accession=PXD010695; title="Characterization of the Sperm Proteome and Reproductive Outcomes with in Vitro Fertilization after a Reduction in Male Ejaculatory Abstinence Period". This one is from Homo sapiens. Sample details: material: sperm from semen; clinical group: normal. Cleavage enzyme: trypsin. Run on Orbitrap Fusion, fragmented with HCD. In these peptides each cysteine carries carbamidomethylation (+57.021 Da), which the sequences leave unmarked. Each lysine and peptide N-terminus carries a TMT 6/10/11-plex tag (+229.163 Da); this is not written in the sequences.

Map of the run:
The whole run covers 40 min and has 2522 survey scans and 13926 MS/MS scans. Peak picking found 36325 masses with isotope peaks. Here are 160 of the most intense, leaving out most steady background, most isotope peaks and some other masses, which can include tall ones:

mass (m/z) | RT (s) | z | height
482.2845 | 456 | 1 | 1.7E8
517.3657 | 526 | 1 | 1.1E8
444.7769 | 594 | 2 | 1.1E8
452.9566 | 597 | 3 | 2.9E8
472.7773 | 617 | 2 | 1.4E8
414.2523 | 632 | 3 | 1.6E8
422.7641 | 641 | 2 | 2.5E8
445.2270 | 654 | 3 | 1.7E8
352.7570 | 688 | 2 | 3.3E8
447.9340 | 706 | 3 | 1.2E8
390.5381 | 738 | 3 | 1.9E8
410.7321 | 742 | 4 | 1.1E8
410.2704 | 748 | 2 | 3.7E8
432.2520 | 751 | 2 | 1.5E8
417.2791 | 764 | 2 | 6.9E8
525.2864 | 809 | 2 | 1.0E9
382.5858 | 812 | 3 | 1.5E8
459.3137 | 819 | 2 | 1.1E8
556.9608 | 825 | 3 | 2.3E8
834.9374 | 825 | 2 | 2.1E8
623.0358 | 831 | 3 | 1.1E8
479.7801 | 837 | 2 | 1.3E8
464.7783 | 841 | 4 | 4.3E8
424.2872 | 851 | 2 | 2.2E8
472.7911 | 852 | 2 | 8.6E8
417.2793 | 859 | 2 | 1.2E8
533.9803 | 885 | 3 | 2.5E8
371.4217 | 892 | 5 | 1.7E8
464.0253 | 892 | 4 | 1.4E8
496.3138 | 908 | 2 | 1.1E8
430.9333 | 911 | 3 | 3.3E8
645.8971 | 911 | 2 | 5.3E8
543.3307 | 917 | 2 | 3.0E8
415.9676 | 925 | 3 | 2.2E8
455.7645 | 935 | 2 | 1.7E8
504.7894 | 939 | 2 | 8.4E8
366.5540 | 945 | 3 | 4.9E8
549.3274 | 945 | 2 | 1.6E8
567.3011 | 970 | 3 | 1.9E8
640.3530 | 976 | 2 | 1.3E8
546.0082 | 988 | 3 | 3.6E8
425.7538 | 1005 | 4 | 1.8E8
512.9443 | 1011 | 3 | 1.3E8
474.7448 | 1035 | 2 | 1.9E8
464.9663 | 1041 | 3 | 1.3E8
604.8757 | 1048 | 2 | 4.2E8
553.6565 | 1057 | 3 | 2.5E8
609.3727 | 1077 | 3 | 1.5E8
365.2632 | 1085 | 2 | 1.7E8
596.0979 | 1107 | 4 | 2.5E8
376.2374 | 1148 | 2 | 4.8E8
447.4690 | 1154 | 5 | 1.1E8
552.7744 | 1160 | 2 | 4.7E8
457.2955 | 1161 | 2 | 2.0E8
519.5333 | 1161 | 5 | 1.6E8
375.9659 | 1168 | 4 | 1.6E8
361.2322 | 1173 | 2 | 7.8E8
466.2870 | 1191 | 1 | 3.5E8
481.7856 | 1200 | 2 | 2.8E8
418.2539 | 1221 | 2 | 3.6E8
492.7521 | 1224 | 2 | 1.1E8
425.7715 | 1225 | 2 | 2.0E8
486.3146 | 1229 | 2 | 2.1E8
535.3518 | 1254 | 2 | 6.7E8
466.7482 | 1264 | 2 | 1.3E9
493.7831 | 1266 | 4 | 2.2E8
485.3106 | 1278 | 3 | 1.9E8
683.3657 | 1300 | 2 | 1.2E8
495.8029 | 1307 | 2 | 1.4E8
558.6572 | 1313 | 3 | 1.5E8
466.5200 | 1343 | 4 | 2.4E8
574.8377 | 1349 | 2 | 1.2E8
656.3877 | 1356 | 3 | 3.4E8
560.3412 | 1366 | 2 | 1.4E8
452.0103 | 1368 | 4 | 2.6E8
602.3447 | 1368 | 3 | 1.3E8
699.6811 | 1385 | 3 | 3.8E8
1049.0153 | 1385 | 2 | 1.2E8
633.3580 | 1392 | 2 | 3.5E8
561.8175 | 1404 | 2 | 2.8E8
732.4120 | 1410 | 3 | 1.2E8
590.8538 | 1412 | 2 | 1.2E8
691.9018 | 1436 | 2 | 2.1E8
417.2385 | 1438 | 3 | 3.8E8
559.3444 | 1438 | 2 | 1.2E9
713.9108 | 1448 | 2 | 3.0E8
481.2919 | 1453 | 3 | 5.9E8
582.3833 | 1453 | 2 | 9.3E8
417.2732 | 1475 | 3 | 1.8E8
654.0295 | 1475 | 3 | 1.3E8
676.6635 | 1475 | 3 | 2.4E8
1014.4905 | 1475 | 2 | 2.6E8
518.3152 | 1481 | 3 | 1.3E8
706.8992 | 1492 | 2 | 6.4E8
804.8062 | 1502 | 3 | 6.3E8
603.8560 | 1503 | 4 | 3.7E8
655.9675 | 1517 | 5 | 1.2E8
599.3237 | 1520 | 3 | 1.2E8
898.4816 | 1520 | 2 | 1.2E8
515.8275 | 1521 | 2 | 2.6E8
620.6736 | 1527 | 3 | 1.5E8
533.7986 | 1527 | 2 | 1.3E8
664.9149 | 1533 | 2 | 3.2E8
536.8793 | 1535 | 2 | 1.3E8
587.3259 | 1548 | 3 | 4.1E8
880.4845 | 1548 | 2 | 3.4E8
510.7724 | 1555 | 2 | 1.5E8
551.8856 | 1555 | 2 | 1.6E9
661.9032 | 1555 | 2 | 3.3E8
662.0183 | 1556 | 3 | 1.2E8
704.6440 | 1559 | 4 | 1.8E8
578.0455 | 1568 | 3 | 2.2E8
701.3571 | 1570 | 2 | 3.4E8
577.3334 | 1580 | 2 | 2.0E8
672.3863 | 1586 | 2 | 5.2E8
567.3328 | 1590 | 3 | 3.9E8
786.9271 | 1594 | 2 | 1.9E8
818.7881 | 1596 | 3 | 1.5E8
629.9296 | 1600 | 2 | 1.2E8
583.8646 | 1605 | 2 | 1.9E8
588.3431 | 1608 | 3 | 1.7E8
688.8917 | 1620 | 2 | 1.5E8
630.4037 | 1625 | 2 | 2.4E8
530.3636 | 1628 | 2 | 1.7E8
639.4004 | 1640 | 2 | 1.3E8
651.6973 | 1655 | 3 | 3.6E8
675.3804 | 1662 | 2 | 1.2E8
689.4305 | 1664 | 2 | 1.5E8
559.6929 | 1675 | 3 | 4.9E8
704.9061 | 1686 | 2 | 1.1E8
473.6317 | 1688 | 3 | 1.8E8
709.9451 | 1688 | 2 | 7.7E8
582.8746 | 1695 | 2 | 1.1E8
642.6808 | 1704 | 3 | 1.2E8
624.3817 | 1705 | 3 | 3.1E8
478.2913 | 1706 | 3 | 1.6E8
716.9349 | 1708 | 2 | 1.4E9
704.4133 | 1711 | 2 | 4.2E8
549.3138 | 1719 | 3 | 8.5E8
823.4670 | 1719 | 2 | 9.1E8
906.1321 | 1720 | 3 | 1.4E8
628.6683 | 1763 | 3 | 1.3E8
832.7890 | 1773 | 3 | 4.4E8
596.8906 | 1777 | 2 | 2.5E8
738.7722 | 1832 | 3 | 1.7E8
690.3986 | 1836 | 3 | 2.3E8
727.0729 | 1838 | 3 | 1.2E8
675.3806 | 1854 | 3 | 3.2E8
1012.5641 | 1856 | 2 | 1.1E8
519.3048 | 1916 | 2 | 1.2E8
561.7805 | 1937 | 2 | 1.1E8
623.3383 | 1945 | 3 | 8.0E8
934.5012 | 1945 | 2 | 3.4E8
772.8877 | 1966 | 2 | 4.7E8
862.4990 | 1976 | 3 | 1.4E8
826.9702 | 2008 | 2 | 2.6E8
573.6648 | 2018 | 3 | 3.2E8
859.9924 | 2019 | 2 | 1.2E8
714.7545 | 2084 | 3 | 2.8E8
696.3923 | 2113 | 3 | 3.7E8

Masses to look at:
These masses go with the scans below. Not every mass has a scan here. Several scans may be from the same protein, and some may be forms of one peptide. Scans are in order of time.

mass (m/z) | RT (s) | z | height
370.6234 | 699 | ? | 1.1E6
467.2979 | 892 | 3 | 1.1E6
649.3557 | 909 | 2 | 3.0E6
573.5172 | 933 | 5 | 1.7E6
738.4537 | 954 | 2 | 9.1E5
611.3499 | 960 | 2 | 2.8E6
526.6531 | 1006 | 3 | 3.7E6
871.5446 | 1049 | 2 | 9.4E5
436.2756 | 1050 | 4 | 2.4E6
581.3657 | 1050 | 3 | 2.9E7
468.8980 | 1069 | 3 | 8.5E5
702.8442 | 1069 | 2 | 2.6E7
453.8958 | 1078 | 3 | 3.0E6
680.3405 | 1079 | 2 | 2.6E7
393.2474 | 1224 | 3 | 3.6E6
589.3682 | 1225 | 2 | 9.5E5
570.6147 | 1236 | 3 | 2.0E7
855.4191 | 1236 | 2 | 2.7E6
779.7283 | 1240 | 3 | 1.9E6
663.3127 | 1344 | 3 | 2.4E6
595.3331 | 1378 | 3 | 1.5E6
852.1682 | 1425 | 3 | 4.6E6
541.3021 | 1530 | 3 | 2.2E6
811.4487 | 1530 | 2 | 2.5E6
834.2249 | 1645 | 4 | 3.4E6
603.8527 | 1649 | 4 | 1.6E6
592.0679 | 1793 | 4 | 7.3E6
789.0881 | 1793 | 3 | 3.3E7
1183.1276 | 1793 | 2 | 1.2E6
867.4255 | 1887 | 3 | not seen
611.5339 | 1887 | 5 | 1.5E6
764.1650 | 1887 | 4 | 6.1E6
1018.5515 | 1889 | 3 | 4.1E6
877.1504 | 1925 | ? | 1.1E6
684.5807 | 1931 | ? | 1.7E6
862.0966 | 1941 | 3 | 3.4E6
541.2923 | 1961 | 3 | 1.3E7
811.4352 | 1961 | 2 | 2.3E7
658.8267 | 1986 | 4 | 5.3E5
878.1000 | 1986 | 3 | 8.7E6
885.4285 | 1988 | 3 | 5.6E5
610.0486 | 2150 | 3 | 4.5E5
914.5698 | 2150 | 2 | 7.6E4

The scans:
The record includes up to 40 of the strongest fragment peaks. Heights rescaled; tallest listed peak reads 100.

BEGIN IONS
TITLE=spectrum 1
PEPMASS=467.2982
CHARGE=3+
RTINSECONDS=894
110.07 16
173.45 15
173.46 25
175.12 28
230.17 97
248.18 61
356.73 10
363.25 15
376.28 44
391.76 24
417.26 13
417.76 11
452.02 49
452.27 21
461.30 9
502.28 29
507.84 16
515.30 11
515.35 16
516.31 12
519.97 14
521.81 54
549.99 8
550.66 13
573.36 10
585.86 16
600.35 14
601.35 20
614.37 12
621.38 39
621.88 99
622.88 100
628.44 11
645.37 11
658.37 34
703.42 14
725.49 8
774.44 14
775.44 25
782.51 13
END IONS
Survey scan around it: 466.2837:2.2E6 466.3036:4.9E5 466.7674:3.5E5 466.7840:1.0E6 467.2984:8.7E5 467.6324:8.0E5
Labelled peaks: 376.28 is y1, 502.28 is b3, 601.35 is b4, 658.37 is b5, 515.35 is y2-NH3, 628.44 is y3-NH3, 725.49 is y4-NH3, 363.25 is y4-NH3++, 782.51 is y5-NH3, 391.76 is y5-NH3++, 417.26 is a2, 573.36 is a4, 461.30 is prec-H2O+++, 230.17 is tag ion
ID: SQGVGPIRK
Reliability: 0.75
From: Golgi-associated PDZ and coiled-coil motif-containing protein (GOPC, Q9HD26), if the peptide is right

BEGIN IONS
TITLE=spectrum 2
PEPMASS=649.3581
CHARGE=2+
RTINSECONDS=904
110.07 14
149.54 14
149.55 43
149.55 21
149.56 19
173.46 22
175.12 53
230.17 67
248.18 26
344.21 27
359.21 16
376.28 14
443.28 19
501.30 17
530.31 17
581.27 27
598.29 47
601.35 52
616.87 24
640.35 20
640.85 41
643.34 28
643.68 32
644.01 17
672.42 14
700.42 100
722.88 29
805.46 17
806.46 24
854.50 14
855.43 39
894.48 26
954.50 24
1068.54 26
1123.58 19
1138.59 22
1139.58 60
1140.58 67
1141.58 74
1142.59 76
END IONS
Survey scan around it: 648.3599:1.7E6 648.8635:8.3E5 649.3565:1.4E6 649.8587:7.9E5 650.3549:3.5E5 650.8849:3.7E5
Labelled peaks: 175.12 is y1, 598.29 is y6, 855.43 is y9, 954.50 is y10, 344.21 is b1, 443.28 is b2, 530.31 is b3, 601.35 is b4, 700.42 is b5, 854.50 is b7, 581.27 is y6-NH3, 672.42 is a5, 640.35 is prec-H2O++, 640.85 is prec-NH3++, 230.17 is tag ion
ID: NVSAVPGPGDR
Reliability: 0.99
From: Centrosome-associated protein ALMS1 (ALMS1, Q8TCU4)

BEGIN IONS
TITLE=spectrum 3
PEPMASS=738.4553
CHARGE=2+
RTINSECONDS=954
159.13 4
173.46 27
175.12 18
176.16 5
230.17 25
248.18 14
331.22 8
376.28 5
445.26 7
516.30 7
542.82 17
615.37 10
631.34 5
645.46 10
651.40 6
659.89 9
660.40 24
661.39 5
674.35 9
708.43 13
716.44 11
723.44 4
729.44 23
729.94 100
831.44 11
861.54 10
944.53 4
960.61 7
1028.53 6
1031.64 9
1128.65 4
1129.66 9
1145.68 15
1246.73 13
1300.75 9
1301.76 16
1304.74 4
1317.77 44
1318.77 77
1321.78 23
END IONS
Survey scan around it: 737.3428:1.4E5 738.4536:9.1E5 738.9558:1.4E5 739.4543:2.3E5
Labelled peaks: 175.12 is y1, 645.46 is y3, 861.54 is y5, 960.61 is y6, 1031.64 is y7, 1145.68 is y8, 331.22 is b1, 445.26 is b2, 516.30 is b3, 615.37 is b4, 831.44 is b6, 944.53 is b7, 651.40 is b8++, 1128.65 is y8-NH3, 729.44 is prec-H2O++, 729.94 is prec-NH3++, 230.17 is tag ion
ID: TNAVSEIKR
Reliability: 0.99
From: Drebrin-like protein (DBNL, Q9UJU6)

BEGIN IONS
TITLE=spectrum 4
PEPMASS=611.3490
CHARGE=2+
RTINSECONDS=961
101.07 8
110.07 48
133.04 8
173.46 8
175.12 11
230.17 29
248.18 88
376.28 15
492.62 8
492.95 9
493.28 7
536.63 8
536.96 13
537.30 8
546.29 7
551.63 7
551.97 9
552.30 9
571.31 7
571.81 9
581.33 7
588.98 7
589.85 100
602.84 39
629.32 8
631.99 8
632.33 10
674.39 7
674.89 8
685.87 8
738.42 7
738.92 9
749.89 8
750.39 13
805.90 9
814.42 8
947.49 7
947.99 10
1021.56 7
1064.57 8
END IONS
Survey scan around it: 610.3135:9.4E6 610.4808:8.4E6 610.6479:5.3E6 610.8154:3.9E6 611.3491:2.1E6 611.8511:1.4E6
Labelled peaks: none
ID: not identified

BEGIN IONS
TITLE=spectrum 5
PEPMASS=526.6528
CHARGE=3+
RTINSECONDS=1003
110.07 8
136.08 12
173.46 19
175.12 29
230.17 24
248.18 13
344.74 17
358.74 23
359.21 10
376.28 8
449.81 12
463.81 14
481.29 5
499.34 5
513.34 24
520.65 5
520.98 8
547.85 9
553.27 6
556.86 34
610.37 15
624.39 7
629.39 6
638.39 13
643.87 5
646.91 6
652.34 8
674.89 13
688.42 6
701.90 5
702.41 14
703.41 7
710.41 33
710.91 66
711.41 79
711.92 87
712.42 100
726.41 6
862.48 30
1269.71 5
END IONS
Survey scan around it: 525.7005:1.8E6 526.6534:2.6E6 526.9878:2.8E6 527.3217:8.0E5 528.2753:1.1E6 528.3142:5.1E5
Labelled peaks: 175.12 is y1, 553.27 is y4, 652.34 is y5, 862.48 is y7, 610.37 is y8++, 359.21 is b1, 358.74 is b2++, 463.81 is b4++, 513.34 is b5++, 556.86 is b6++, 638.39 is b7++, 702.41 is b8++, 547.85 is b6-H2O++, 629.39 is b7-H2O++, 520.65 is prec-H2O+++, 520.98 is prec-NH3+++, 136.08 is imm(Y), 230.17 is tag ion
ID: EKPIVSYQR
Reliability: 0.99
From: Centrosome-associated protein ALMS1 (ALMS1, Q8TCU4)

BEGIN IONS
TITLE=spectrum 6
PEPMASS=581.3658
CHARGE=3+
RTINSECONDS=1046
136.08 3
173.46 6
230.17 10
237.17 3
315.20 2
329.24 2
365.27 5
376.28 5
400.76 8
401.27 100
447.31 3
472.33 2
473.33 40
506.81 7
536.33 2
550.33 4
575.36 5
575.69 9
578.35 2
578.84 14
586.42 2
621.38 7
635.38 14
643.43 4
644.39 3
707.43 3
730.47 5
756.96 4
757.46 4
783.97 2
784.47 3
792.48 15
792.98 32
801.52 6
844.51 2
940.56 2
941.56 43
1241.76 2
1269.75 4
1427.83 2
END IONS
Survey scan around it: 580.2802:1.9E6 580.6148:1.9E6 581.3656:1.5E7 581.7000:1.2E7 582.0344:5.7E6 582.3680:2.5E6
Labelled peaks: 376.28 is y1, 473.33 is y2, 237.17 is y2++, 586.42 is y3, 643.43 is y4, 730.47 is y5, 844.51 is y6, 941.56 is y7, 707.43 is y9++, 329.24 is b1, 801.52 is b3, 401.27 is b3++, 506.81 is b5++, 550.33 is b6++, 578.84 is b7++, 1269.75 is b8, 635.38 is b8++, 1241.76 is a8, 575.36 is prec-H2O+++, 575.69 is prec-NH3+++, 230.17 is tag ion
ID: VKDPNSGLPK
Reliability: 0.99
From: Drebrin-like protein (DBNL, Q9UJU6)

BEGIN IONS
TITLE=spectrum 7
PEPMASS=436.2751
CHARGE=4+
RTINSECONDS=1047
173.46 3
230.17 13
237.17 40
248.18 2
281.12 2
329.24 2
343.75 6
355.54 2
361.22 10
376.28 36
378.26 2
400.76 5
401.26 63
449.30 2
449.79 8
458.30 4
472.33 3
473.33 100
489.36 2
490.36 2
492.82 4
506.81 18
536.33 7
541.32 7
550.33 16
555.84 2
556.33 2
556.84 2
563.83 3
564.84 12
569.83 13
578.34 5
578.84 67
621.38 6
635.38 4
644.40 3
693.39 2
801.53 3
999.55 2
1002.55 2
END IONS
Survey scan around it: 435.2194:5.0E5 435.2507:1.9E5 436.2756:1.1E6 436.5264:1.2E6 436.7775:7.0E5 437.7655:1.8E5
Same neutral mass as scan 6, in a different charge state and at about the same time. Shared peaks include that scan's b3++, b5++, b6++, b7++, b8++, y1, y2 and y2++.
Labelled peaks: 376.28 is y1, 473.33 is y2, 237.17 is y2++, 329.24 is b1, 343.75 is b2++, 801.53 is b3, 401.26 is b3++, 449.79 is b4++, 506.81 is b5++, 550.33 is b6++, 578.84 is b7++, 635.38 is b8++, 541.32 is b6-H2O++, 569.83 is b7-H2O++, 230.17 is tag ion
ID: VKDPNSGLPK
Reliability: 0.99
From: Drebrin-like protein (DBNL, Q9UJU6)

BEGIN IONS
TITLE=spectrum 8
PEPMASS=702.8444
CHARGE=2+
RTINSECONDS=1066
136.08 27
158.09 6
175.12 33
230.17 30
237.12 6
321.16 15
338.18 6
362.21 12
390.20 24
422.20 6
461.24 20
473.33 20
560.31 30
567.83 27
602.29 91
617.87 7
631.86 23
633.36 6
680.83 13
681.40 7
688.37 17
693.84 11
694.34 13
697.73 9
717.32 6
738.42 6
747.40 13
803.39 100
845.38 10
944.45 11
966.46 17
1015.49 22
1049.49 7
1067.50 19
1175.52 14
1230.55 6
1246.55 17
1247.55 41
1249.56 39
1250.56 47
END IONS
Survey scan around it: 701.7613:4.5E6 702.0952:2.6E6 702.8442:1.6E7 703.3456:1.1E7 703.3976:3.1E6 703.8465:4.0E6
Labelled peaks: 175.12 is y1, 338.18 is y2, 602.29 is y4, 717.32 is y5, 845.38 is y6, 944.45 is y7, 1015.49 is y8, 390.20 is b1, 461.24 is b2, 560.31 is b3, 688.37 is b4, 803.39 is b5, 966.46 is b6, 1067.50 is b7, 158.09 is y1-NH3, 321.16 is y2-NH3, 422.20 is y3-NH3, 1049.49 is b7-H2O, 362.21 is a1, 693.84 is prec-H2O++, 694.34 is prec-NH3++, 136.08 is imm(Y), 230.17 is tag ion
ID: CAVQDYTYR
Reliability: 0.99
From: Sperm microtubule inner protein 6 (SPMIP6, Q8NCR6)

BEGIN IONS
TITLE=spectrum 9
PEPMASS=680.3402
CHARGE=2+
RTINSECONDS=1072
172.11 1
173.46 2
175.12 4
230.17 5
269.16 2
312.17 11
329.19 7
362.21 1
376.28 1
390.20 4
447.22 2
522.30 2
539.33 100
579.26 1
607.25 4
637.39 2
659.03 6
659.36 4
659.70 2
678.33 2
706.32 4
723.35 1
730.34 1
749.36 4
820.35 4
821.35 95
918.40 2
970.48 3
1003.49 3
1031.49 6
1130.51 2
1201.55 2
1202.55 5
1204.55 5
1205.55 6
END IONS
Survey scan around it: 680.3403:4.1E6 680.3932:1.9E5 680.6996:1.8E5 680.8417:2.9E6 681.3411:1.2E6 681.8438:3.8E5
Labelled peaks: 175.12 is y1, 329.19 is y3, 539.33 is y5, 970.48 is y9, 390.20 is b1, 447.22 is b2, 607.25 is b3, 706.32 is b4, 821.35 is b5, 918.40 is b6, 1031.49 is b7, 312.17 is y3-NH3, 522.30 is y5-NH3, 362.21 is a1, 579.26 is a3, 678.33 is a4, 1003.49 is a7, 230.17 is tag ion
ID: CGCVDPLPGR
Reliability: 0.99
From: Sperm microtubule inner protein 6 (SPMIP6, Q8NCR6)

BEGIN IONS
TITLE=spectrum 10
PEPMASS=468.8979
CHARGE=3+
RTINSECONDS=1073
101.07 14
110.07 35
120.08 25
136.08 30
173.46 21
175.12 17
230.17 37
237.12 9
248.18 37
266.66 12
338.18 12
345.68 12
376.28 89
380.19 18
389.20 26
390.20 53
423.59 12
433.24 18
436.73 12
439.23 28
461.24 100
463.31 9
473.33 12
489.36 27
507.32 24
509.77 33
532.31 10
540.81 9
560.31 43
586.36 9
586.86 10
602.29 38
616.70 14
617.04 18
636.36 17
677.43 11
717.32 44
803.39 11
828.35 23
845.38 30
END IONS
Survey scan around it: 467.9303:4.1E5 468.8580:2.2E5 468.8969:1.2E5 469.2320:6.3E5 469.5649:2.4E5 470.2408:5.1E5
Same neutral mass as scan 8, in a different charge state and at about the same time. Recurring here: that scan's b2, b3, b5, y1, y2, y4, y5 and y6.
Labelled peaks: 175.12 is y1, 338.18 is y2, 439.23 is y3, 602.29 is y4, 717.32 is y5, 845.38 is y6, 390.20 is b1, 461.24 is b2, 560.31 is b3, 803.39 is b5, 828.35 is y6-NH3, 433.24 is a2, 532.31 is a3, 101.07 is imm(Q), 136.08 is imm(Y), 230.17 is tag ion
ID: CAVQDYTYR
Reliability: 0.99
From: Sperm microtubule inner protein 6 (SPMIP6, Q8NCR6)

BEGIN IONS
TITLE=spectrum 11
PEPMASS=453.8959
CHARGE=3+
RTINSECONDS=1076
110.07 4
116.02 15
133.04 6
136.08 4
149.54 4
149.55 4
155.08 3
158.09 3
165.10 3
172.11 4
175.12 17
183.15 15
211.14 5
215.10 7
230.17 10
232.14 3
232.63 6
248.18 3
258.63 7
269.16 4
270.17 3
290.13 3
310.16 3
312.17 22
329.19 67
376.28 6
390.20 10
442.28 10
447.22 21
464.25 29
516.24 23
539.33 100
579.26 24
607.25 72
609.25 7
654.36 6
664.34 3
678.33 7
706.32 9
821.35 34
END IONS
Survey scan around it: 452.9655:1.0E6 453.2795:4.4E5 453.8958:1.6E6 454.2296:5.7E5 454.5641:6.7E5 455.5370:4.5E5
The same neutral mass as scan 9, at another charge and at about the same time. Recurring here: scan 9's b1, b2, b3, b4, b5, y1, y3 and y5.
Labelled peaks: 175.12 is y1, 232.14 is y2, 329.19 is y3, 165.10 is y3++, 442.28 is y4, 539.33 is y5, 270.17 is y5++, 654.36 is y6, 390.20 is b1, 447.22 is b2, 607.25 is b3, 706.32 is b4, 821.35 is b5, 158.09 is y1-NH3, 312.17 is y3-NH3, 579.26 is a3, 678.33 is a4, 155.08 is int PG, 183.15 is int PL-CO, 211.14 is int PL, 215.10 is int VD, 133.04 is imm(C(cam)), 230.17 is tag ion
ID: CGCVDPLPGR
Reliability: 0.99
From: Sperm microtubule inner protein 6 (SPMIP6, Q8NCR6)

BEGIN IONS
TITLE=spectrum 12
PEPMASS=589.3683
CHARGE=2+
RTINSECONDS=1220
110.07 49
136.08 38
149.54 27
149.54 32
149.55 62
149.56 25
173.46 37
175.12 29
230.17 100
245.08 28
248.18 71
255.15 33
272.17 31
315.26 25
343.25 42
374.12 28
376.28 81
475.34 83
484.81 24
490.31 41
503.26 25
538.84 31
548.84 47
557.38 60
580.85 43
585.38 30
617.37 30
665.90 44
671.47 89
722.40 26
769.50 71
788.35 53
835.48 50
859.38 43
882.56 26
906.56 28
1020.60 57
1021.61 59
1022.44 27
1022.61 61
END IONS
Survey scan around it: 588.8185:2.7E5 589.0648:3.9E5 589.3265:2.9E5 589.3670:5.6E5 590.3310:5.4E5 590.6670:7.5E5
Labelled peaks: 175.12 is y1, 272.17 is y2, 722.40 is y6, 835.48 is y7, 343.25 is b1, 585.38 is b3, 769.50 is b5, 906.56 is b6, 255.15 is y2-NH3, 315.26 is a1, 580.85 is prec-NH3++, 110.07 is imm(H), 230.17 is tag ion
ID: IIELAHPR
Reliability: 0.99
From: Sperm microtubule associated protein 2-like (SPMAP2L, P0DJG4)

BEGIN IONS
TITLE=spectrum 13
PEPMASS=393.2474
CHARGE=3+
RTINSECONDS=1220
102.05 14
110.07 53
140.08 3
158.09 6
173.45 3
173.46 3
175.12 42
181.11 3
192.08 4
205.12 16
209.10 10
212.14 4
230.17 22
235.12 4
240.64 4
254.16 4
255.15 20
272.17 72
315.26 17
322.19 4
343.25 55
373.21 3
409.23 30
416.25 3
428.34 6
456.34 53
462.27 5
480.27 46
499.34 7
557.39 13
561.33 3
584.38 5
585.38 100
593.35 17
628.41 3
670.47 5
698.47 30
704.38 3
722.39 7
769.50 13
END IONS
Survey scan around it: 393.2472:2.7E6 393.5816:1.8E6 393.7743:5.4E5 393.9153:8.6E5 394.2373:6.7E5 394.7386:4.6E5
The same neutral mass as scan 12, in a different charge state and at about the same time. Shared peaks include scan 12's b1, b3, b5, y1, y2 and y6.
Labelled peaks: 175.12 is y1, 272.17 is y2, 409.23 is y3, 205.12 is y3++, 480.27 is y4, 240.64 is y4++, 593.35 is y5, 722.39 is y6, 343.25 is b1, 456.34 is b2, 585.38 is b3, 698.47 is b4, 769.50 is b5, 158.09 is y1-NH3, 254.16 is y2-H2O, 255.15 is y2-NH3, 704.38 is y6-H2O, 315.26 is a1, 428.34 is a2, 557.39 is a3, 670.47 is a4, 181.11 is int AH-CO, 209.10 is int AH, 235.12 is int HP, 322.19 is int LAH, 102.05 is imm(E), 110.07 is imm(H), 230.17 is tag ion
ID: IIELAHPR
Reliability: 0.99
From: Sperm microtubule associated protein 2-like (SPMAP2L, P0DJG4)

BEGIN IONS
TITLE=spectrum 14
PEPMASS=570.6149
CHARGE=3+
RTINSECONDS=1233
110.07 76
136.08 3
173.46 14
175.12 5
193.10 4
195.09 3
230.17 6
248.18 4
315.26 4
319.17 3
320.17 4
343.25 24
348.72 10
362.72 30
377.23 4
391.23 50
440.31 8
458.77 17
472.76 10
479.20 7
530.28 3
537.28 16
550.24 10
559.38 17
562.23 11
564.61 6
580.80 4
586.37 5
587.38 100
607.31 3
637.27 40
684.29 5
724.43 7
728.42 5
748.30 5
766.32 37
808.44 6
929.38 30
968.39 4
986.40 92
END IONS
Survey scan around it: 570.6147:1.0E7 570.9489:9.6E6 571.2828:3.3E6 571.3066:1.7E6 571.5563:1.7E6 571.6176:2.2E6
Labelled peaks: 175.12 is y1, 319.17 is y3, 479.20 is y4, 550.24 is y5, 637.27 is y6, 766.32 is y7, 929.38 is y8, 986.40 is y9, 562.23 is y10++, 684.29 is y12++, 343.25 is b1, 440.31 is b2, 587.38 is b3, 724.43 is b4, 362.72 is b4++, 391.23 is b5++, 472.76 is b6++, 537.28 is b7++, 580.80 is b8++, 748.30 is y7-H2O, 968.39 is y9-H2O, 607.31 is b9-H2O++, 315.26 is a1, 559.38 is a3, 564.61 is prec-H2O+++, 195.09 is int HG, 110.07 is imm(H), 136.08 is imm(Y), 230.17 is tag ion
ID: LPFHGYESACSGR
Reliability: 0.99
From: Sperm microtubule inner protein 6 (SPMIP6, Q8NCR6)

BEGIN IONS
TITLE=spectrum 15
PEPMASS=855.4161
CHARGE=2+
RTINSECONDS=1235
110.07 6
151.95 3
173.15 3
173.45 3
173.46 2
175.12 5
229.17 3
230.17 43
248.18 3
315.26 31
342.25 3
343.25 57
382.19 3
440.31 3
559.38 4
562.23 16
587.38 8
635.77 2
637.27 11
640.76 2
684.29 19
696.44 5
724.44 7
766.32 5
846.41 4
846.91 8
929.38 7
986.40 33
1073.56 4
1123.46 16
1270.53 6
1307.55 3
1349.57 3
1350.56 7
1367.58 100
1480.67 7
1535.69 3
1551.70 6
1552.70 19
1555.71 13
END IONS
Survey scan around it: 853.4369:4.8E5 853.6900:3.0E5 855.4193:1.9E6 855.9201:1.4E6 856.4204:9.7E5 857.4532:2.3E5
The same neutral mass as scan 14, at another charge and at about the same time. Shared peaks include scan 14's b4, y1, y6, y7, y8, y9, y10++ and y12++.
Labelled peaks: 175.12 is y1, 637.27 is y6, 766.32 is y7, 929.38 is y8, 986.40 is y9, 1123.46 is y10, 562.23 is y10++, 1270.53 is y11, 635.77 is y11++, 1367.58 is y12, 684.29 is y12++, 343.25 is b1, 440.31 is b2, 587.38 is b3, 724.44 is b4, 1073.56 is b7, 1349.57 is y12-H2O, 1350.56 is y12-NH3, 315.26 is a1, 559.38 is a3, 696.44 is a4, 846.41 is prec-H2O++, 846.91 is prec-NH3++, 382.19 is int PFH, 110.07 is imm(H), 230.17 is tag ion
ID: LPFHGYESACSGR
Reliability: 0.99
From: Sperm microtubule inner protein 6 (SPMIP6, Q8NCR6)

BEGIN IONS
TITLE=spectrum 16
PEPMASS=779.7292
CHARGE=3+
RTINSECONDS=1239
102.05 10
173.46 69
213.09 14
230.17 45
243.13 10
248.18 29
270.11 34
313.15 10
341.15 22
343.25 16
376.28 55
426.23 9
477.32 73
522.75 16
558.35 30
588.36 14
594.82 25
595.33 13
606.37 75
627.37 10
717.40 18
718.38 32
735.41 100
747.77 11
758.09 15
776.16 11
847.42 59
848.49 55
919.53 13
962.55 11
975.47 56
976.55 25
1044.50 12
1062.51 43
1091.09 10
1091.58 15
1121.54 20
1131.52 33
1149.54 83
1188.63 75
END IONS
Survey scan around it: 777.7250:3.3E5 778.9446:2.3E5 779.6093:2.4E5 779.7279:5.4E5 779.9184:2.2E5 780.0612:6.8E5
Labelled peaks: 376.28 is y1, 477.32 is y2, 606.37 is y3, 735.41 is y4, 848.49 is y5, 919.53 is y6, 976.55 is y7, 1091.58 is y8, 1188.63 is y9, 594.82 is y9++, 343.25 is b1, 558.35 is b3, 718.38 is b4, 847.42 is b5, 975.47 is b6, 1062.51 is b7, 1149.54 is b8, 588.36 is y3-H2O, 717.40 is y4-H2O, 1044.50 is b7-H2O, 1131.52 is b8-H2O, 1121.54 is a8, 213.09 is int PD, 243.13 is int LE, 270.11 is int PDG, 341.15 is int PDGA, 102.05 is imm(E), 230.17 is tag ion
ID: ITNCEQSSPDGALEETK
Reliability: 0.99
From: Transmembrane and coiled-coil domain-containing protein 5A (TMCO5A, Q8N6Q1)

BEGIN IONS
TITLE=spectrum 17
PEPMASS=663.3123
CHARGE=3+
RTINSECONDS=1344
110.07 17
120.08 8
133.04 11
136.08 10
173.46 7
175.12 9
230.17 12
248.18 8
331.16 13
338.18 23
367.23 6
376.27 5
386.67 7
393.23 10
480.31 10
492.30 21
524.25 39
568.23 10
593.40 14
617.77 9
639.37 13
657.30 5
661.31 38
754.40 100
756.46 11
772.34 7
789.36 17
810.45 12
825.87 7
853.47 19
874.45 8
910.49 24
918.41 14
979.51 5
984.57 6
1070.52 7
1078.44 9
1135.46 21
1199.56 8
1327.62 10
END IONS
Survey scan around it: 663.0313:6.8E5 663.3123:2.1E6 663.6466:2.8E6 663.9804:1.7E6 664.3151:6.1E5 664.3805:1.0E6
Labelled peaks: 175.12 is y1, 338.18 is y2, 524.25 is y4, 661.31 is y5, 331.16 is y5++, 789.36 is y6, 918.41 is y7, 1078.44 is y8, 1135.46 is y9, 568.23 is y9++, 617.77 is y10++, 393.23 is b1, 492.30 is b2, 639.37 is b3, 754.40 is b4, 853.47 is b5, 910.49 is b6, 1070.52 is b7, 1199.56 is b8, 1327.62 is b9, 825.87 is b12++, 772.34 is y6-NH3, 386.67 is y6-NH3++, 657.30 is prec-H2O+++, 110.07 is imm(H), 120.08 is imm(F), 133.04 is imm(C(cam)), 136.08 is imm(Y), 230.17 is tag ion
ID: YVFDVGCEQHGEYR
Reliability: 0.99
From: Radial spoke head 1 homolog (RSPH1, Q8WYR4)

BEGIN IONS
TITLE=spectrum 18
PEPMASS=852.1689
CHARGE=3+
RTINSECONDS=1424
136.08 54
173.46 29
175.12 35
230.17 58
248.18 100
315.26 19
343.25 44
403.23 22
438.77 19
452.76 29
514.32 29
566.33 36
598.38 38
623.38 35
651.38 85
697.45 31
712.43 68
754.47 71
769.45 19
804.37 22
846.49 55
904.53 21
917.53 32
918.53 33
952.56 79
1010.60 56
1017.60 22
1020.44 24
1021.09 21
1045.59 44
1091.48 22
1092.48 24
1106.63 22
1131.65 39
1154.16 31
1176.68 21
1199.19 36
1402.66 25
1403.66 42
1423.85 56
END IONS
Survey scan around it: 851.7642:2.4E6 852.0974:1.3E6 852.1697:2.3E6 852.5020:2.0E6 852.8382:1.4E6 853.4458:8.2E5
Labelled peaks: none
ID: no reliable match

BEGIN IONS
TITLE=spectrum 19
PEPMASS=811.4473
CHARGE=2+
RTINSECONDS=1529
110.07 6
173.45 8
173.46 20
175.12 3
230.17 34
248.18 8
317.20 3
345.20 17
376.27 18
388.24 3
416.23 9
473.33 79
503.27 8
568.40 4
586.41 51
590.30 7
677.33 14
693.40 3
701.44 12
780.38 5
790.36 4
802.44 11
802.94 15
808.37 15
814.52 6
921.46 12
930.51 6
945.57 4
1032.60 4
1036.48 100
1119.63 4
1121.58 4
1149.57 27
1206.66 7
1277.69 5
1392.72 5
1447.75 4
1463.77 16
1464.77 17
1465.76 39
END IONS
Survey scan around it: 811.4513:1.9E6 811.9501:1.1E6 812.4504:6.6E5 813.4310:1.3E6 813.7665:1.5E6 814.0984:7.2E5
Labelled peaks: 376.27 is y1, 473.33 is y2, 586.41 is y3, 701.44 is y4, 814.52 is y5, 945.57 is y6, 1032.60 is y7, 1119.63 is y8, 1206.66 is y9, 1277.69 is y10, 345.20 is b1, 416.23 is b2, 503.27 is b3, 590.30 is b4, 677.33 is b5, 808.37 is b6, 921.46 is b7, 1036.48 is b8, 1149.57 is b9, 568.40 is y3-H2O, 790.36 is b6-H2O, 317.20 is a1, 388.24 is a2, 780.38 is a6, 1121.58 is a9, 802.44 is prec-H2O++, 230.17 is tag ion, 802.94 is prec-H2O++ iso1
ID: DASSSMLDLPK
Reliability: 0.99
From: Cilia- and flagella-associated protein 161 (CFAP161, Q6P656)

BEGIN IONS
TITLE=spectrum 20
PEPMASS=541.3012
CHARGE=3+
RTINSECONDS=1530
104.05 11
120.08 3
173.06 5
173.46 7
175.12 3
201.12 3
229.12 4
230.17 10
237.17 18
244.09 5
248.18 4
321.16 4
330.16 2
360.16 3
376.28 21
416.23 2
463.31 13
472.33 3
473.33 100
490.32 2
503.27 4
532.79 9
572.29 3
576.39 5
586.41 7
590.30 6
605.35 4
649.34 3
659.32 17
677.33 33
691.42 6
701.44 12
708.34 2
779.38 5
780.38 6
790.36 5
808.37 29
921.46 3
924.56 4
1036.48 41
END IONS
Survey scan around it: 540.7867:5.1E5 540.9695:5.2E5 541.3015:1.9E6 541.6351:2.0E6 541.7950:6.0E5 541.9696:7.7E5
Same neutral mass as scan 19, in a different charge state and at about the same time. Shared peaks include that scan's b5, b6, b7, b8, y1, y2, y3 and y4.
Labelled peaks: 376.28 is y1, 473.33 is y2, 237.17 is y2++, 586.41 is y3, 701.44 is y4, 416.23 is b2, 503.27 is b3, 590.30 is b4, 677.33 is b5, 808.37 is b6, 921.46 is b7, 1036.48 is b8, 572.29 is b4-H2O, 659.32 is b5-H2O, 790.36 is b6-H2O, 649.34 is a5, 780.38 is a6, 201.12 is int LD-CO, 229.12 is int LD, 360.16 is int MLD, 104.05 is imm(M), 230.17 is tag ion
ID: DASSSMLDLPK
Reliability: 0.99
From: Cilia- and flagella-associated protein 161 (CFAP161, Q6P656)

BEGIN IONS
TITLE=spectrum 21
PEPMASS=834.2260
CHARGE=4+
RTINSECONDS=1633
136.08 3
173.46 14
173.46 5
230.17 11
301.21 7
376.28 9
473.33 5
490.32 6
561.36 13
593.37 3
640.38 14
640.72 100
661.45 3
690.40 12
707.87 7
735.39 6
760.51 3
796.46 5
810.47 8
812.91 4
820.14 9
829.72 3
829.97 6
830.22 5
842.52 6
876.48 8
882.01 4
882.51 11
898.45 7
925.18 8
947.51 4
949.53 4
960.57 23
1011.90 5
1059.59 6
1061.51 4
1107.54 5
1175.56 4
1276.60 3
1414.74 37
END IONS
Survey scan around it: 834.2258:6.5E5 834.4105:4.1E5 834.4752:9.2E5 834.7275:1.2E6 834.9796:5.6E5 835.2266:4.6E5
Labelled peaks: 376.28 is y1, 490.32 is y2, 561.36 is y3, 690.40 is y4, 876.48 is y5, 947.51 is y6, 1107.54 is y7, 1414.74 is y10, 707.87 is y10++, 1011.90 is y20+++, 301.21 is b1, 593.37 is b7++, 960.57 is b11++, 640.72 is b11+++, 796.46 is b15+++, 820.14 is b16+++, 925.18 is b18+++, 829.72 is prec-H2O++++, 829.97 is prec-NH3++++, 136.08 is imm(Y), 230.17 is tag ion, 830.22 is prec-NH3++++ iso1
ID: APTSIKEVYKDPPLCAWEANK
Reliability: 0.99
From: Sperm microtubule inner protein 6 (SPMIP6, Q8NCR6)

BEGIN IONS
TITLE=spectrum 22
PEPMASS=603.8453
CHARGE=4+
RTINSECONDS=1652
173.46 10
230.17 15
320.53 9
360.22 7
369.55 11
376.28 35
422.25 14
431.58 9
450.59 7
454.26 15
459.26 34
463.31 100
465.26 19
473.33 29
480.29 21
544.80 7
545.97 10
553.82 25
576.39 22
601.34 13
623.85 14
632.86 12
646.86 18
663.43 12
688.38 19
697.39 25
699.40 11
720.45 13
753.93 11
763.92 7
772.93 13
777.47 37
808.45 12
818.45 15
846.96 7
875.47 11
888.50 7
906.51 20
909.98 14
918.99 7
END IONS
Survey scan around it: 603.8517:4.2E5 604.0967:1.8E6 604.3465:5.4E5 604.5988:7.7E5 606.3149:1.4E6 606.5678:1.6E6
Labelled peaks: 376.28 is y1, 463.31 is y2, 576.39 is y3, 663.43 is y4, 777.47 is y5, 818.45 is b13++, 875.47 is b14++, 918.99 is b15++, 909.98 is b15-H2O++, 230.17 is tag ion
ID: LDEHIIPLGSM[+15.9949]AINSISK
Reliability: 0.85
From: Tubulin polyglutamylase complex subunit 2 (TPGS2, Q68CL5)

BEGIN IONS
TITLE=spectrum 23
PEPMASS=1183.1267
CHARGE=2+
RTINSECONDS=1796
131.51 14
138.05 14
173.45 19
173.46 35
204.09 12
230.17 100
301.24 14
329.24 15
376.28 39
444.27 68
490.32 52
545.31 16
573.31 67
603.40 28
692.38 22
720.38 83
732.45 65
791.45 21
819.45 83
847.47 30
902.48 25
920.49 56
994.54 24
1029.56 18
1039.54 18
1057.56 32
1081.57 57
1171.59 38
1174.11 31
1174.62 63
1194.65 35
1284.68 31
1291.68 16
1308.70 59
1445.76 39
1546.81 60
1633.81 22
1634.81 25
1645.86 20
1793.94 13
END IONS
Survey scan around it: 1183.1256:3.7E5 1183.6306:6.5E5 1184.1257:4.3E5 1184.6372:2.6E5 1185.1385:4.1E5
Labelled peaks: 376.28 is y1, 490.32 is y2, 603.40 is y3, 732.45 is y4, 847.47 is y5, 994.54 is y6, 1081.57 is y7, 1194.65 is y8, 1308.70 is y9, 1445.76 is y10, 1546.81 is y11, 1645.86 is y12, 329.24 is b1, 444.27 is b2, 573.31 is b3, 720.38 is b4, 819.45 is b5, 920.49 is b6, 1057.56 is b7, 1171.59 is b8, 1284.68 is b9, 1633.81 is b12, 1291.68 is y9-NH3, 902.48 is b6-H2O, 1039.54 is b7-H2O, 301.24 is a1, 545.31 is a3, 692.38 is a4, 791.45 is a5, 1029.56 is a7, 1174.11 is prec-H2O++, 1174.62 is prec-NH3++, 230.17 is tag ion, 1634.81 is b12 iso1
ID: VDEFVTHNLSFDEINK
Reliability: 0.99
From: Alcohol dehydrogenase class-3 (ADH5, P11766)

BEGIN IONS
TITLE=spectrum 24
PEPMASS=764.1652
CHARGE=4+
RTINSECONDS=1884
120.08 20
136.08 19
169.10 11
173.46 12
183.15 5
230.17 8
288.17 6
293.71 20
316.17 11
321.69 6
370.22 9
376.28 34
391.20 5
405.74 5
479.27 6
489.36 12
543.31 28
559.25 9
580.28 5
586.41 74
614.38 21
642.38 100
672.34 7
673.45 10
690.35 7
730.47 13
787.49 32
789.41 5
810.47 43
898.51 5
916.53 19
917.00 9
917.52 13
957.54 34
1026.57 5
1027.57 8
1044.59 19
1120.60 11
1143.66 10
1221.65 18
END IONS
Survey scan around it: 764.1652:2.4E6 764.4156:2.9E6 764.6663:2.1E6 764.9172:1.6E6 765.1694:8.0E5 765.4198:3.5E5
Labelled peaks: 376.28 is y1, 489.36 is y2, 586.41 is y3, 293.71 is y3++, 673.45 is y4, 730.47 is y5, 787.49 is y6, 916.53 is y7, 1044.59 is y8, 1143.66 is y9, 917.00 is y16++, 543.31 is b5, 642.38 is b6, 810.47 is b8, 957.54 is b9, 1120.60 is b10, 1221.65 is b11, 898.51 is y7-H2O, 1026.57 is y8-H2O, 1027.57 is y8-NH3, 614.38 is a6, 169.10 is int PA, 316.17 is int PAF, 580.28 is int PAFYT, 120.08 is imm(F), 136.08 is imm(Y), 230.17 is tag ion
ID: AGGAGVPAFYTPTGYGTLVQEGGSPIK
Reliability: 0.99
From: Succinyl-CoA:3-ketoacid coenzyme A transferase 1, mitochondrial (OXCT1, P55809)

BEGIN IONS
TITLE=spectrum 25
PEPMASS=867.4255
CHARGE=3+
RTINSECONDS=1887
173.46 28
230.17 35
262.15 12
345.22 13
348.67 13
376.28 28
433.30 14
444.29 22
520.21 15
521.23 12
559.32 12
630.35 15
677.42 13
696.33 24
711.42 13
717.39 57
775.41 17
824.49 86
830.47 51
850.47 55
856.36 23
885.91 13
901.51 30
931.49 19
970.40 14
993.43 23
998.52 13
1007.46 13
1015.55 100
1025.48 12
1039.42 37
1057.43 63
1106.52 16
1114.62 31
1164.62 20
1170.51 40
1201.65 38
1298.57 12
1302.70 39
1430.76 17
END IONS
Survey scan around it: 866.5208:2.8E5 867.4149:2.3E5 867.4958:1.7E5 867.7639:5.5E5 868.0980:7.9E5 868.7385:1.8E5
Labelled peaks: 345.22 is y3, 444.29 is y4, 559.32 is y5, 630.35 is y6, 717.39 is y7, 830.47 is y8, 901.51 is y9, 1015.55 is y10, 1114.62 is y11, 1201.65 is y12, 1302.70 is y13, 1430.76 is y14, 696.33 is b4, 856.36 is b5, 970.40 is b7, 1057.43 is b8, 1170.51 is b9, 1298.57 is b10, 998.52 is y10-NH3, 993.43 is b8-CH4SO, 1039.42 is b8-H2O, 1106.52 is b9-CH4SO, 230.17 is tag ion
ID: TM[+15.9949]M[+15.9949]ACGGSIQTSVNALSADVLGR
Reliability: 0.99
From: T-complex protein 1 subunit eta (CCT7, Q99832)

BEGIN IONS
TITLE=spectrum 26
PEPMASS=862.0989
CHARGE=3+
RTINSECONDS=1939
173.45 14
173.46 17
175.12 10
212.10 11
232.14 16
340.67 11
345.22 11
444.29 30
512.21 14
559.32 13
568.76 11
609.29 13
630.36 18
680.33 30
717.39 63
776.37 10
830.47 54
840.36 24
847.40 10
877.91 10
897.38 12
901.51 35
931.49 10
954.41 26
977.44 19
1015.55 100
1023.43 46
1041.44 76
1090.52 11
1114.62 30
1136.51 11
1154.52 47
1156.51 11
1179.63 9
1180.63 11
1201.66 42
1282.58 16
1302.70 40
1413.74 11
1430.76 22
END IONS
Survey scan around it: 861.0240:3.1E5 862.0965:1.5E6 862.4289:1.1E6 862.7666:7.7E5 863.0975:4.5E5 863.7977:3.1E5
Relative to scan 25, this peptide measures about 15.98 Da lighter. Recurring here: scan 25's y7, y8, y9, y10, y11, y12, y13 and y14. Shifted by that mass: scan 25's b4 to 680.33, b5 to 840.36, b7 to 954.41, b8 to 1041.44, b9 to 1154.52.
Labelled peaks: 175.12 is y1, 232.14 is y2, 345.22 is y3, 444.29 is y4, 559.32 is y5, 630.36 is y6, 717.39 is y7, 830.47 is y8, 901.51 is y9, 1015.55 is y10, 1114.62 is y11, 1201.66 is y12, 1302.70 is y13, 1430.76 is y14, 609.29 is b3, 680.33 is b4, 840.36 is b5, 897.38 is b6, 954.41 is b7, 1041.44 is b8, 1154.52 is b9, 1282.58 is b10, 1413.74 is y14-NH3, 776.37 is b5-CH4SO, 977.44 is b8-CH4SO, 1023.43 is b8-H2O, 1090.52 is b9-CH4SO, 1136.51 is b9-H2O
ID: TMM[+15.9949]ACGGSIQTSVNALSADVLGR
Reliability: 0.50
Other possibilities: TM[+15.9949]MACGGSIQTSVNALSADVLGR 0.45
From: T-complex protein 1 subunit eta (CCT7, Q99832)

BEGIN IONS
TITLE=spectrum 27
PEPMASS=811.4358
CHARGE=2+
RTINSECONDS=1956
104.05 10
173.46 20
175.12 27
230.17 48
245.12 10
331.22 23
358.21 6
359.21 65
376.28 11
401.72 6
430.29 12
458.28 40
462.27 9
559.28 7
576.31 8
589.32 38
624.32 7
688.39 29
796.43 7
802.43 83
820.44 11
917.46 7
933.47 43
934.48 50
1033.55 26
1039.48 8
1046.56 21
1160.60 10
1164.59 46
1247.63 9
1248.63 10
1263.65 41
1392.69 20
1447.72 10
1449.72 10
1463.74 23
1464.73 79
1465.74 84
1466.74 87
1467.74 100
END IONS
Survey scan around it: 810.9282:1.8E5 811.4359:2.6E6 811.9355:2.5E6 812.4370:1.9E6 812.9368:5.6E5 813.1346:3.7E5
Labelled peaks: 175.12 is y1, 462.27 is y4, 576.31 is y5, 820.44 is y7, 934.48 is y8, 1033.55 is y9, 1164.59 is y10, 1263.65 is y11, 359.21 is b1, 458.28 is b2, 589.32 is b3, 688.39 is b4, 802.43 is b5, 933.47 is b6, 1046.56 is b7, 1160.60 is b8, 1247.63 is b9, 245.12 is y2-NH3, 358.21 is y3-NH3, 559.28 is y5-NH3, 401.72 is y7-H2O++, 917.46 is y8-NH3, 331.22 is a1, 430.29 is a2, 104.05 is imm(M), 230.17 is tag ion, 1248.63 is b9 iso1
ID: EVMVNMLNSLSR
Reliability: 0.99
From: Sperm microtubule inner protein 6 (SPMIP6, Q8NCR6)

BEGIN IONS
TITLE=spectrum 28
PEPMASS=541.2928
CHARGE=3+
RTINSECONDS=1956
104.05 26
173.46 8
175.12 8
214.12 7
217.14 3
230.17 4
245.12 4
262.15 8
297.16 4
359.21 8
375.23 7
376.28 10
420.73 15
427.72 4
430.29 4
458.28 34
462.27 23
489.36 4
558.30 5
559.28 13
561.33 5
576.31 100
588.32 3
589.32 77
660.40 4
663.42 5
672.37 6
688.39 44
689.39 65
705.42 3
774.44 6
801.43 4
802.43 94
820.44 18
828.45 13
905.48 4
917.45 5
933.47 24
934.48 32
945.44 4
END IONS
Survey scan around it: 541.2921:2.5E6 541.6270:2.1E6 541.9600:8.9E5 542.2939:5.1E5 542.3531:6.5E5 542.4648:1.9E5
The same neutral mass as scan 27, at another charge and at about the same time. Recurring here: scan 27's b4, b5, b6, y1, y4, y5, y7 and y8.
Labelled peaks: 175.12 is y1, 262.15 is y2, 375.23 is y3, 462.27 is y4, 576.31 is y5, 689.39 is y6, 820.44 is y7, 934.48 is y8, 359.21 is b1, 458.28 is b2, 589.32 is b3, 688.39 is b4, 802.43 is b5, 933.47 is b6, 245.12 is y2-NH3, 558.30 is y5-H2O, 559.28 is y5-NH3, 672.37 is y6-NH3, 917.45 is y8-NH3, 430.29 is a2, 561.33 is a3, 660.40 is a4, 774.44 is a5, 905.48 is a6, 214.12 is int VN, 104.05 is imm(M), 230.17 is tag ion
ID: EVMVNMLNSLSR
Reliability: 0.99
From: Sperm microtubule inner protein 6 (SPMIP6, Q8NCR6)

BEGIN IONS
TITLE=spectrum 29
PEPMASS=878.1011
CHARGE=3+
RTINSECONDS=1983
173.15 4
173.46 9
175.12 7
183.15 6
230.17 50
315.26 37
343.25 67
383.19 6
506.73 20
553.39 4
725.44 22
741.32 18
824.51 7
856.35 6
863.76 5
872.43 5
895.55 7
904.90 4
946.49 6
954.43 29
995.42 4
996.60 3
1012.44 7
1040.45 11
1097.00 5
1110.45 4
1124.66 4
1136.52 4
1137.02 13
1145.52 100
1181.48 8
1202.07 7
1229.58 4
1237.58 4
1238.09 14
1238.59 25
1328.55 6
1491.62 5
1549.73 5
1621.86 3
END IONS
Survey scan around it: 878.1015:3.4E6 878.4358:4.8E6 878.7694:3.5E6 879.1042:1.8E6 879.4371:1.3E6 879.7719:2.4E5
Labelled peaks: 175.12 is y1, 741.32 is y6, 856.35 is y7, 1012.44 is y8, 506.73 is y8++, 904.90 is y15++, 954.43 is y16++, 1040.45 is y18++, 1097.00 is y19++, 1145.52 is y20++, 343.25 is b1, 553.39 is b3, 725.44 is b5, 824.51 is b6, 895.55 is b7, 996.60 is b8, 1124.66 is b9, 946.49 is b15++, 995.42 is y8-NH3, 1110.45 is y9-NH3, 1181.48 is y10-NH3, 1328.55 is y11-NH3, 1491.62 is y12-NH3, 1136.52 is y20-H2O++, 1137.02 is y20-NH3++, 315.26 is a1, 872.43 is prec-NH3+++, 383.19 is int PIGD, 230.17 is tag ion
ID: LPIGDVATQYFADRDMFCAGR
Reliability: 0.99
From: T-complex protein 1 subunit eta (CCT7, Q99832)

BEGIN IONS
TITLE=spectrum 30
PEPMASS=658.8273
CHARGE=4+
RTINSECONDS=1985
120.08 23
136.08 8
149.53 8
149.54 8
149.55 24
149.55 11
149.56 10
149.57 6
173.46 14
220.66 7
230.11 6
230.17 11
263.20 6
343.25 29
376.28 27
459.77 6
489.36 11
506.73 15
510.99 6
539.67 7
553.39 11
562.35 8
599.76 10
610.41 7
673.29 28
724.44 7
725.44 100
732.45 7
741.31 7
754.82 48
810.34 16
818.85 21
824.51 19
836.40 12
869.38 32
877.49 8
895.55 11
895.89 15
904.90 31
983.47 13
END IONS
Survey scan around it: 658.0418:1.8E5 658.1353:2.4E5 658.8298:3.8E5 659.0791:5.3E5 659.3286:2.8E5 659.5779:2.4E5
The same neutral mass as scan 29, at another charge and at about the same time. The peaks in common include scan 29's b1, b3, b5, b6, b7, y6, y8++ and y15++.
Labelled peaks: 741.31 is y6, 506.73 is y8++, 599.76 is y10++, 673.29 is y11++, 754.82 is y12++, 818.85 is y13++, 869.38 is y14++, 904.90 is y15++, 343.25 is b1, 553.39 is b3, 610.41 is b4, 725.44 is b5, 824.51 is b6, 895.55 is b7, 810.34 is y13-NH3++, 895.89 is y15-H2O++, 230.11 is int TQ, 120.08 is imm(F), 136.08 is imm(Y), 230.17 is tag ion
ID: LPIGDVATQYFADRDMFCAGR
Reliability: 0.99
From: T-complex protein 1 subunit eta (CCT7, Q99832)

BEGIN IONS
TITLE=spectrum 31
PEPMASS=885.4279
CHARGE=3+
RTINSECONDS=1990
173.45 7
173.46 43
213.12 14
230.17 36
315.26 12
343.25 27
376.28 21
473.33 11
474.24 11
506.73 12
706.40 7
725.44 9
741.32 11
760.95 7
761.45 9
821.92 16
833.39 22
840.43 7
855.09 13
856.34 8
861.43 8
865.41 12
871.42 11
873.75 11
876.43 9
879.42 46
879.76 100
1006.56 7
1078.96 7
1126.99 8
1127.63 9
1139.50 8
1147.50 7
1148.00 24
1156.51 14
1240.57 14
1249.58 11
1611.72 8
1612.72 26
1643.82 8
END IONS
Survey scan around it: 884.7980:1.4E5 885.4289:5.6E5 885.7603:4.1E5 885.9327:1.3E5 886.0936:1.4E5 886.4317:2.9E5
Labelled peaks: 741.32 is y6, 856.34 is y7, 506.73 is y8++, 1156.51 is y20++, 343.25 is b1, 725.44 is b5, 1240.57 is b20++, 1147.50 is y20-H2O++, 1148.00 is y20-NH3++, 315.26 is a1, 879.42 is prec-H2O+++, 879.76 is prec-NH3+++, 230.17 is tag ion
ID: LPIGDVATQYFADRDMFCAGR with a sodium ion in place of a proton (+21.982 Da); the site is not settled
Reliability: 0.40
From: T-complex protein 1 subunit eta (CCT7, Q99832), if the peptide is right

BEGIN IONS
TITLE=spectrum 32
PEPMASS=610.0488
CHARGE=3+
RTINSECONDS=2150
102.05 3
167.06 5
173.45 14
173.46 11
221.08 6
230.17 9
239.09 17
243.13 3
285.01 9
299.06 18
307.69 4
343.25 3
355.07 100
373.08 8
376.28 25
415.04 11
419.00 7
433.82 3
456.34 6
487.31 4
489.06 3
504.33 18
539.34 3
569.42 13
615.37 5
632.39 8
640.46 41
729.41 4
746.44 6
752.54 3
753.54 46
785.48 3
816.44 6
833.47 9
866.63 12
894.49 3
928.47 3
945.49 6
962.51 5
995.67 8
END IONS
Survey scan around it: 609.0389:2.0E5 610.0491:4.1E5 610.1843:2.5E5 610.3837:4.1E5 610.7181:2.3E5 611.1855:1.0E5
Labelled peaks: 376.28 is y1, 504.33 is y2, 632.39 is y3, 746.44 is y4, 833.47 is y5, 962.51 is y6, 343.25 is b1, 456.34 is b2, 569.42 is b3, 640.46 is b4, 753.54 is b5, 866.63 is b6, 995.67 is b7, 487.31 is y2-NH3, 615.37 is y3-NH3, 729.41 is y4-NH3, 816.44 is y5-NH3, 945.49 is y6-NH3, 243.13 is int LE, 102.05 is imm(E), 230.17 is tag ion
ID: LLIALLESNQQK
Reliability: 0.99
From: Serine--tRNA ligase, mitochondrial (SARS2, Q9NP81)

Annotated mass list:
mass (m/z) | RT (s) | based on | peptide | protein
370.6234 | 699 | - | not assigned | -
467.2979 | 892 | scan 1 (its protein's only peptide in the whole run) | SQGVGPIRK (uncertain) | GOPC, if the peptide is right (rests on one peptide)
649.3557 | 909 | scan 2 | NVSAVPGPGDR | ALMS1
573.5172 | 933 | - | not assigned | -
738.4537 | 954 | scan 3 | TNAVSEIKR | DBNL
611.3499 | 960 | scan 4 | not assigned | -
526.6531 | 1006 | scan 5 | EKPIVSYQR | ALMS1
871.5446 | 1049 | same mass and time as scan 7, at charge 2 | VKDPNSGLPK | DBNL
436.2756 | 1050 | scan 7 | VKDPNSGLPK | DBNL
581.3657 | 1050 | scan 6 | VKDPNSGLPK | DBNL
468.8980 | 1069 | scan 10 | CAVQDYTYR | SPMIP6
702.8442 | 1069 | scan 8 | CAVQDYTYR | SPMIP6
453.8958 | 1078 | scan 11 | CGCVDPLPGR | SPMIP6
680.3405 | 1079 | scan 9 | CGCVDPLPGR | SPMIP6
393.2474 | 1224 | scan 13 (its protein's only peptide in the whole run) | IIELAHPR | SPMAP2L (rests on one peptide)
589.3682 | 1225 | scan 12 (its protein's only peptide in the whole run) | IIELAHPR | SPMAP2L (rests on one peptide)
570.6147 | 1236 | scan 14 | LPFHGYESACSGR | SPMIP6
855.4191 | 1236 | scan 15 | LPFHGYESACSGR | SPMIP6
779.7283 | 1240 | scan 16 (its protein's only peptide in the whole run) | ITNCEQSSPDGALEETK | TMCO5A (rests on one peptide)
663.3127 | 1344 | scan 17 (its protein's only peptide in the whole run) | YVFDVGCEQHGEYR | RSPH1 (rests on one peptide)
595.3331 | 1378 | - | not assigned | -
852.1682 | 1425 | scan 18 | not assigned | -
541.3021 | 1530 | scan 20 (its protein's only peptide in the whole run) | DASSSMLDLPK | CFAP161 (rests on one peptide)
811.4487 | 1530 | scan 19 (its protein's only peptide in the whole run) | DASSSMLDLPK | CFAP161 (rests on one peptide)
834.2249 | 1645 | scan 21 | APTSIKEVYKDPPLCAWEANK | SPMIP6
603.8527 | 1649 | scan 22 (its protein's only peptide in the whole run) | LDEHIIPLGSM[+15.9949]AINSISK | TPGS2 (rests on one peptide)
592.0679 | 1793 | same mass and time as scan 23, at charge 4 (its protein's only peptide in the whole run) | VDEFVTHNLSFDEINK | ADH5 (rests on one peptide)
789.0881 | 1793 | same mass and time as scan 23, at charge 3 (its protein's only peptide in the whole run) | VDEFVTHNLSFDEINK | ADH5 (rests on one peptide)
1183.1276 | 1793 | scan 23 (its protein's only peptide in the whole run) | VDEFVTHNLSFDEINK | ADH5 (rests on one peptide)
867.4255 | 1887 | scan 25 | TM[+15.9949]M[+15.9949]ACGGSIQTSVNALSADVLGR | CCT7
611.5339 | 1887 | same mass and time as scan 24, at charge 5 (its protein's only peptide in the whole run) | AGGAGVPAFYTPTGYGTLVQEGGSPIK | OXCT1 (rests on one peptide)
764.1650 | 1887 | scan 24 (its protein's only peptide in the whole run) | AGGAGVPAFYTPTGYGTLVQEGGSPIK | OXCT1 (rests on one peptide)
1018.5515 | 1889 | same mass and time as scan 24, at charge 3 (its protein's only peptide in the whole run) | AGGAGVPAFYTPTGYGTLVQEGGSPIK | OXCT1 (rests on one peptide)
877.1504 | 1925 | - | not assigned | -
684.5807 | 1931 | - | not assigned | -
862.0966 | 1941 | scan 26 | TMM[+15.9949]ACGGSIQTSVNALSADVLGR (site uncertain) | CCT7
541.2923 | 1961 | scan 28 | EVMVNMLNSLSR | SPMIP6
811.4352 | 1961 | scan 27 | EVMVNMLNSLSR | SPMIP6
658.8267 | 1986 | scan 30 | LPIGDVATQYFADRDMFCAGR | CCT7
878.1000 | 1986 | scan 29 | LPIGDVATQYFADRDMFCAGR | CCT7
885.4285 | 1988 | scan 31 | LPIGDVATQYFADRDMFCAGR + a sodium ion in place of a proton (+21.982 Da) (site open) (only a guess) | CCT7, if the peptide is right
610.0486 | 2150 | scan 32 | LLIALLESNQQK | SARS2
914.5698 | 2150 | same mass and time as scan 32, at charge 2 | LLIALLESNQQK | SARS2

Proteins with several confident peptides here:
- Scans 2 and 5: 2 peptides of Centrosome-associated protein ALMS1 (ALMS1, Q8TCU4). These scans cover residues 1407-1417 and 1810-1818 of its 4168 residues.
- Scans 3, 6 and 7: 2 peptides of Drebrin-like protein (DBNL, Q9UJU6). These scans cover residues 69-78 and 165-173 of its 430 residues.
- Scans 8, 9, 10, 11, 14, 15, 21, 27 and 28: 5 peptides of Sperm microtubule inner protein 6 (SPMIP6, Q8NCR6). These scans cover residues 21-41, 66-74, 160-171 and 182-204 of its 262 residues.
- Scans 25, 26, 29 and 30: 2 peptides of T-complex protein 1 subunit eta (CCT7, Q99832). These scans cover residues 293-313 and 322-344 of its 543 residues. Scan 31 may belong here too.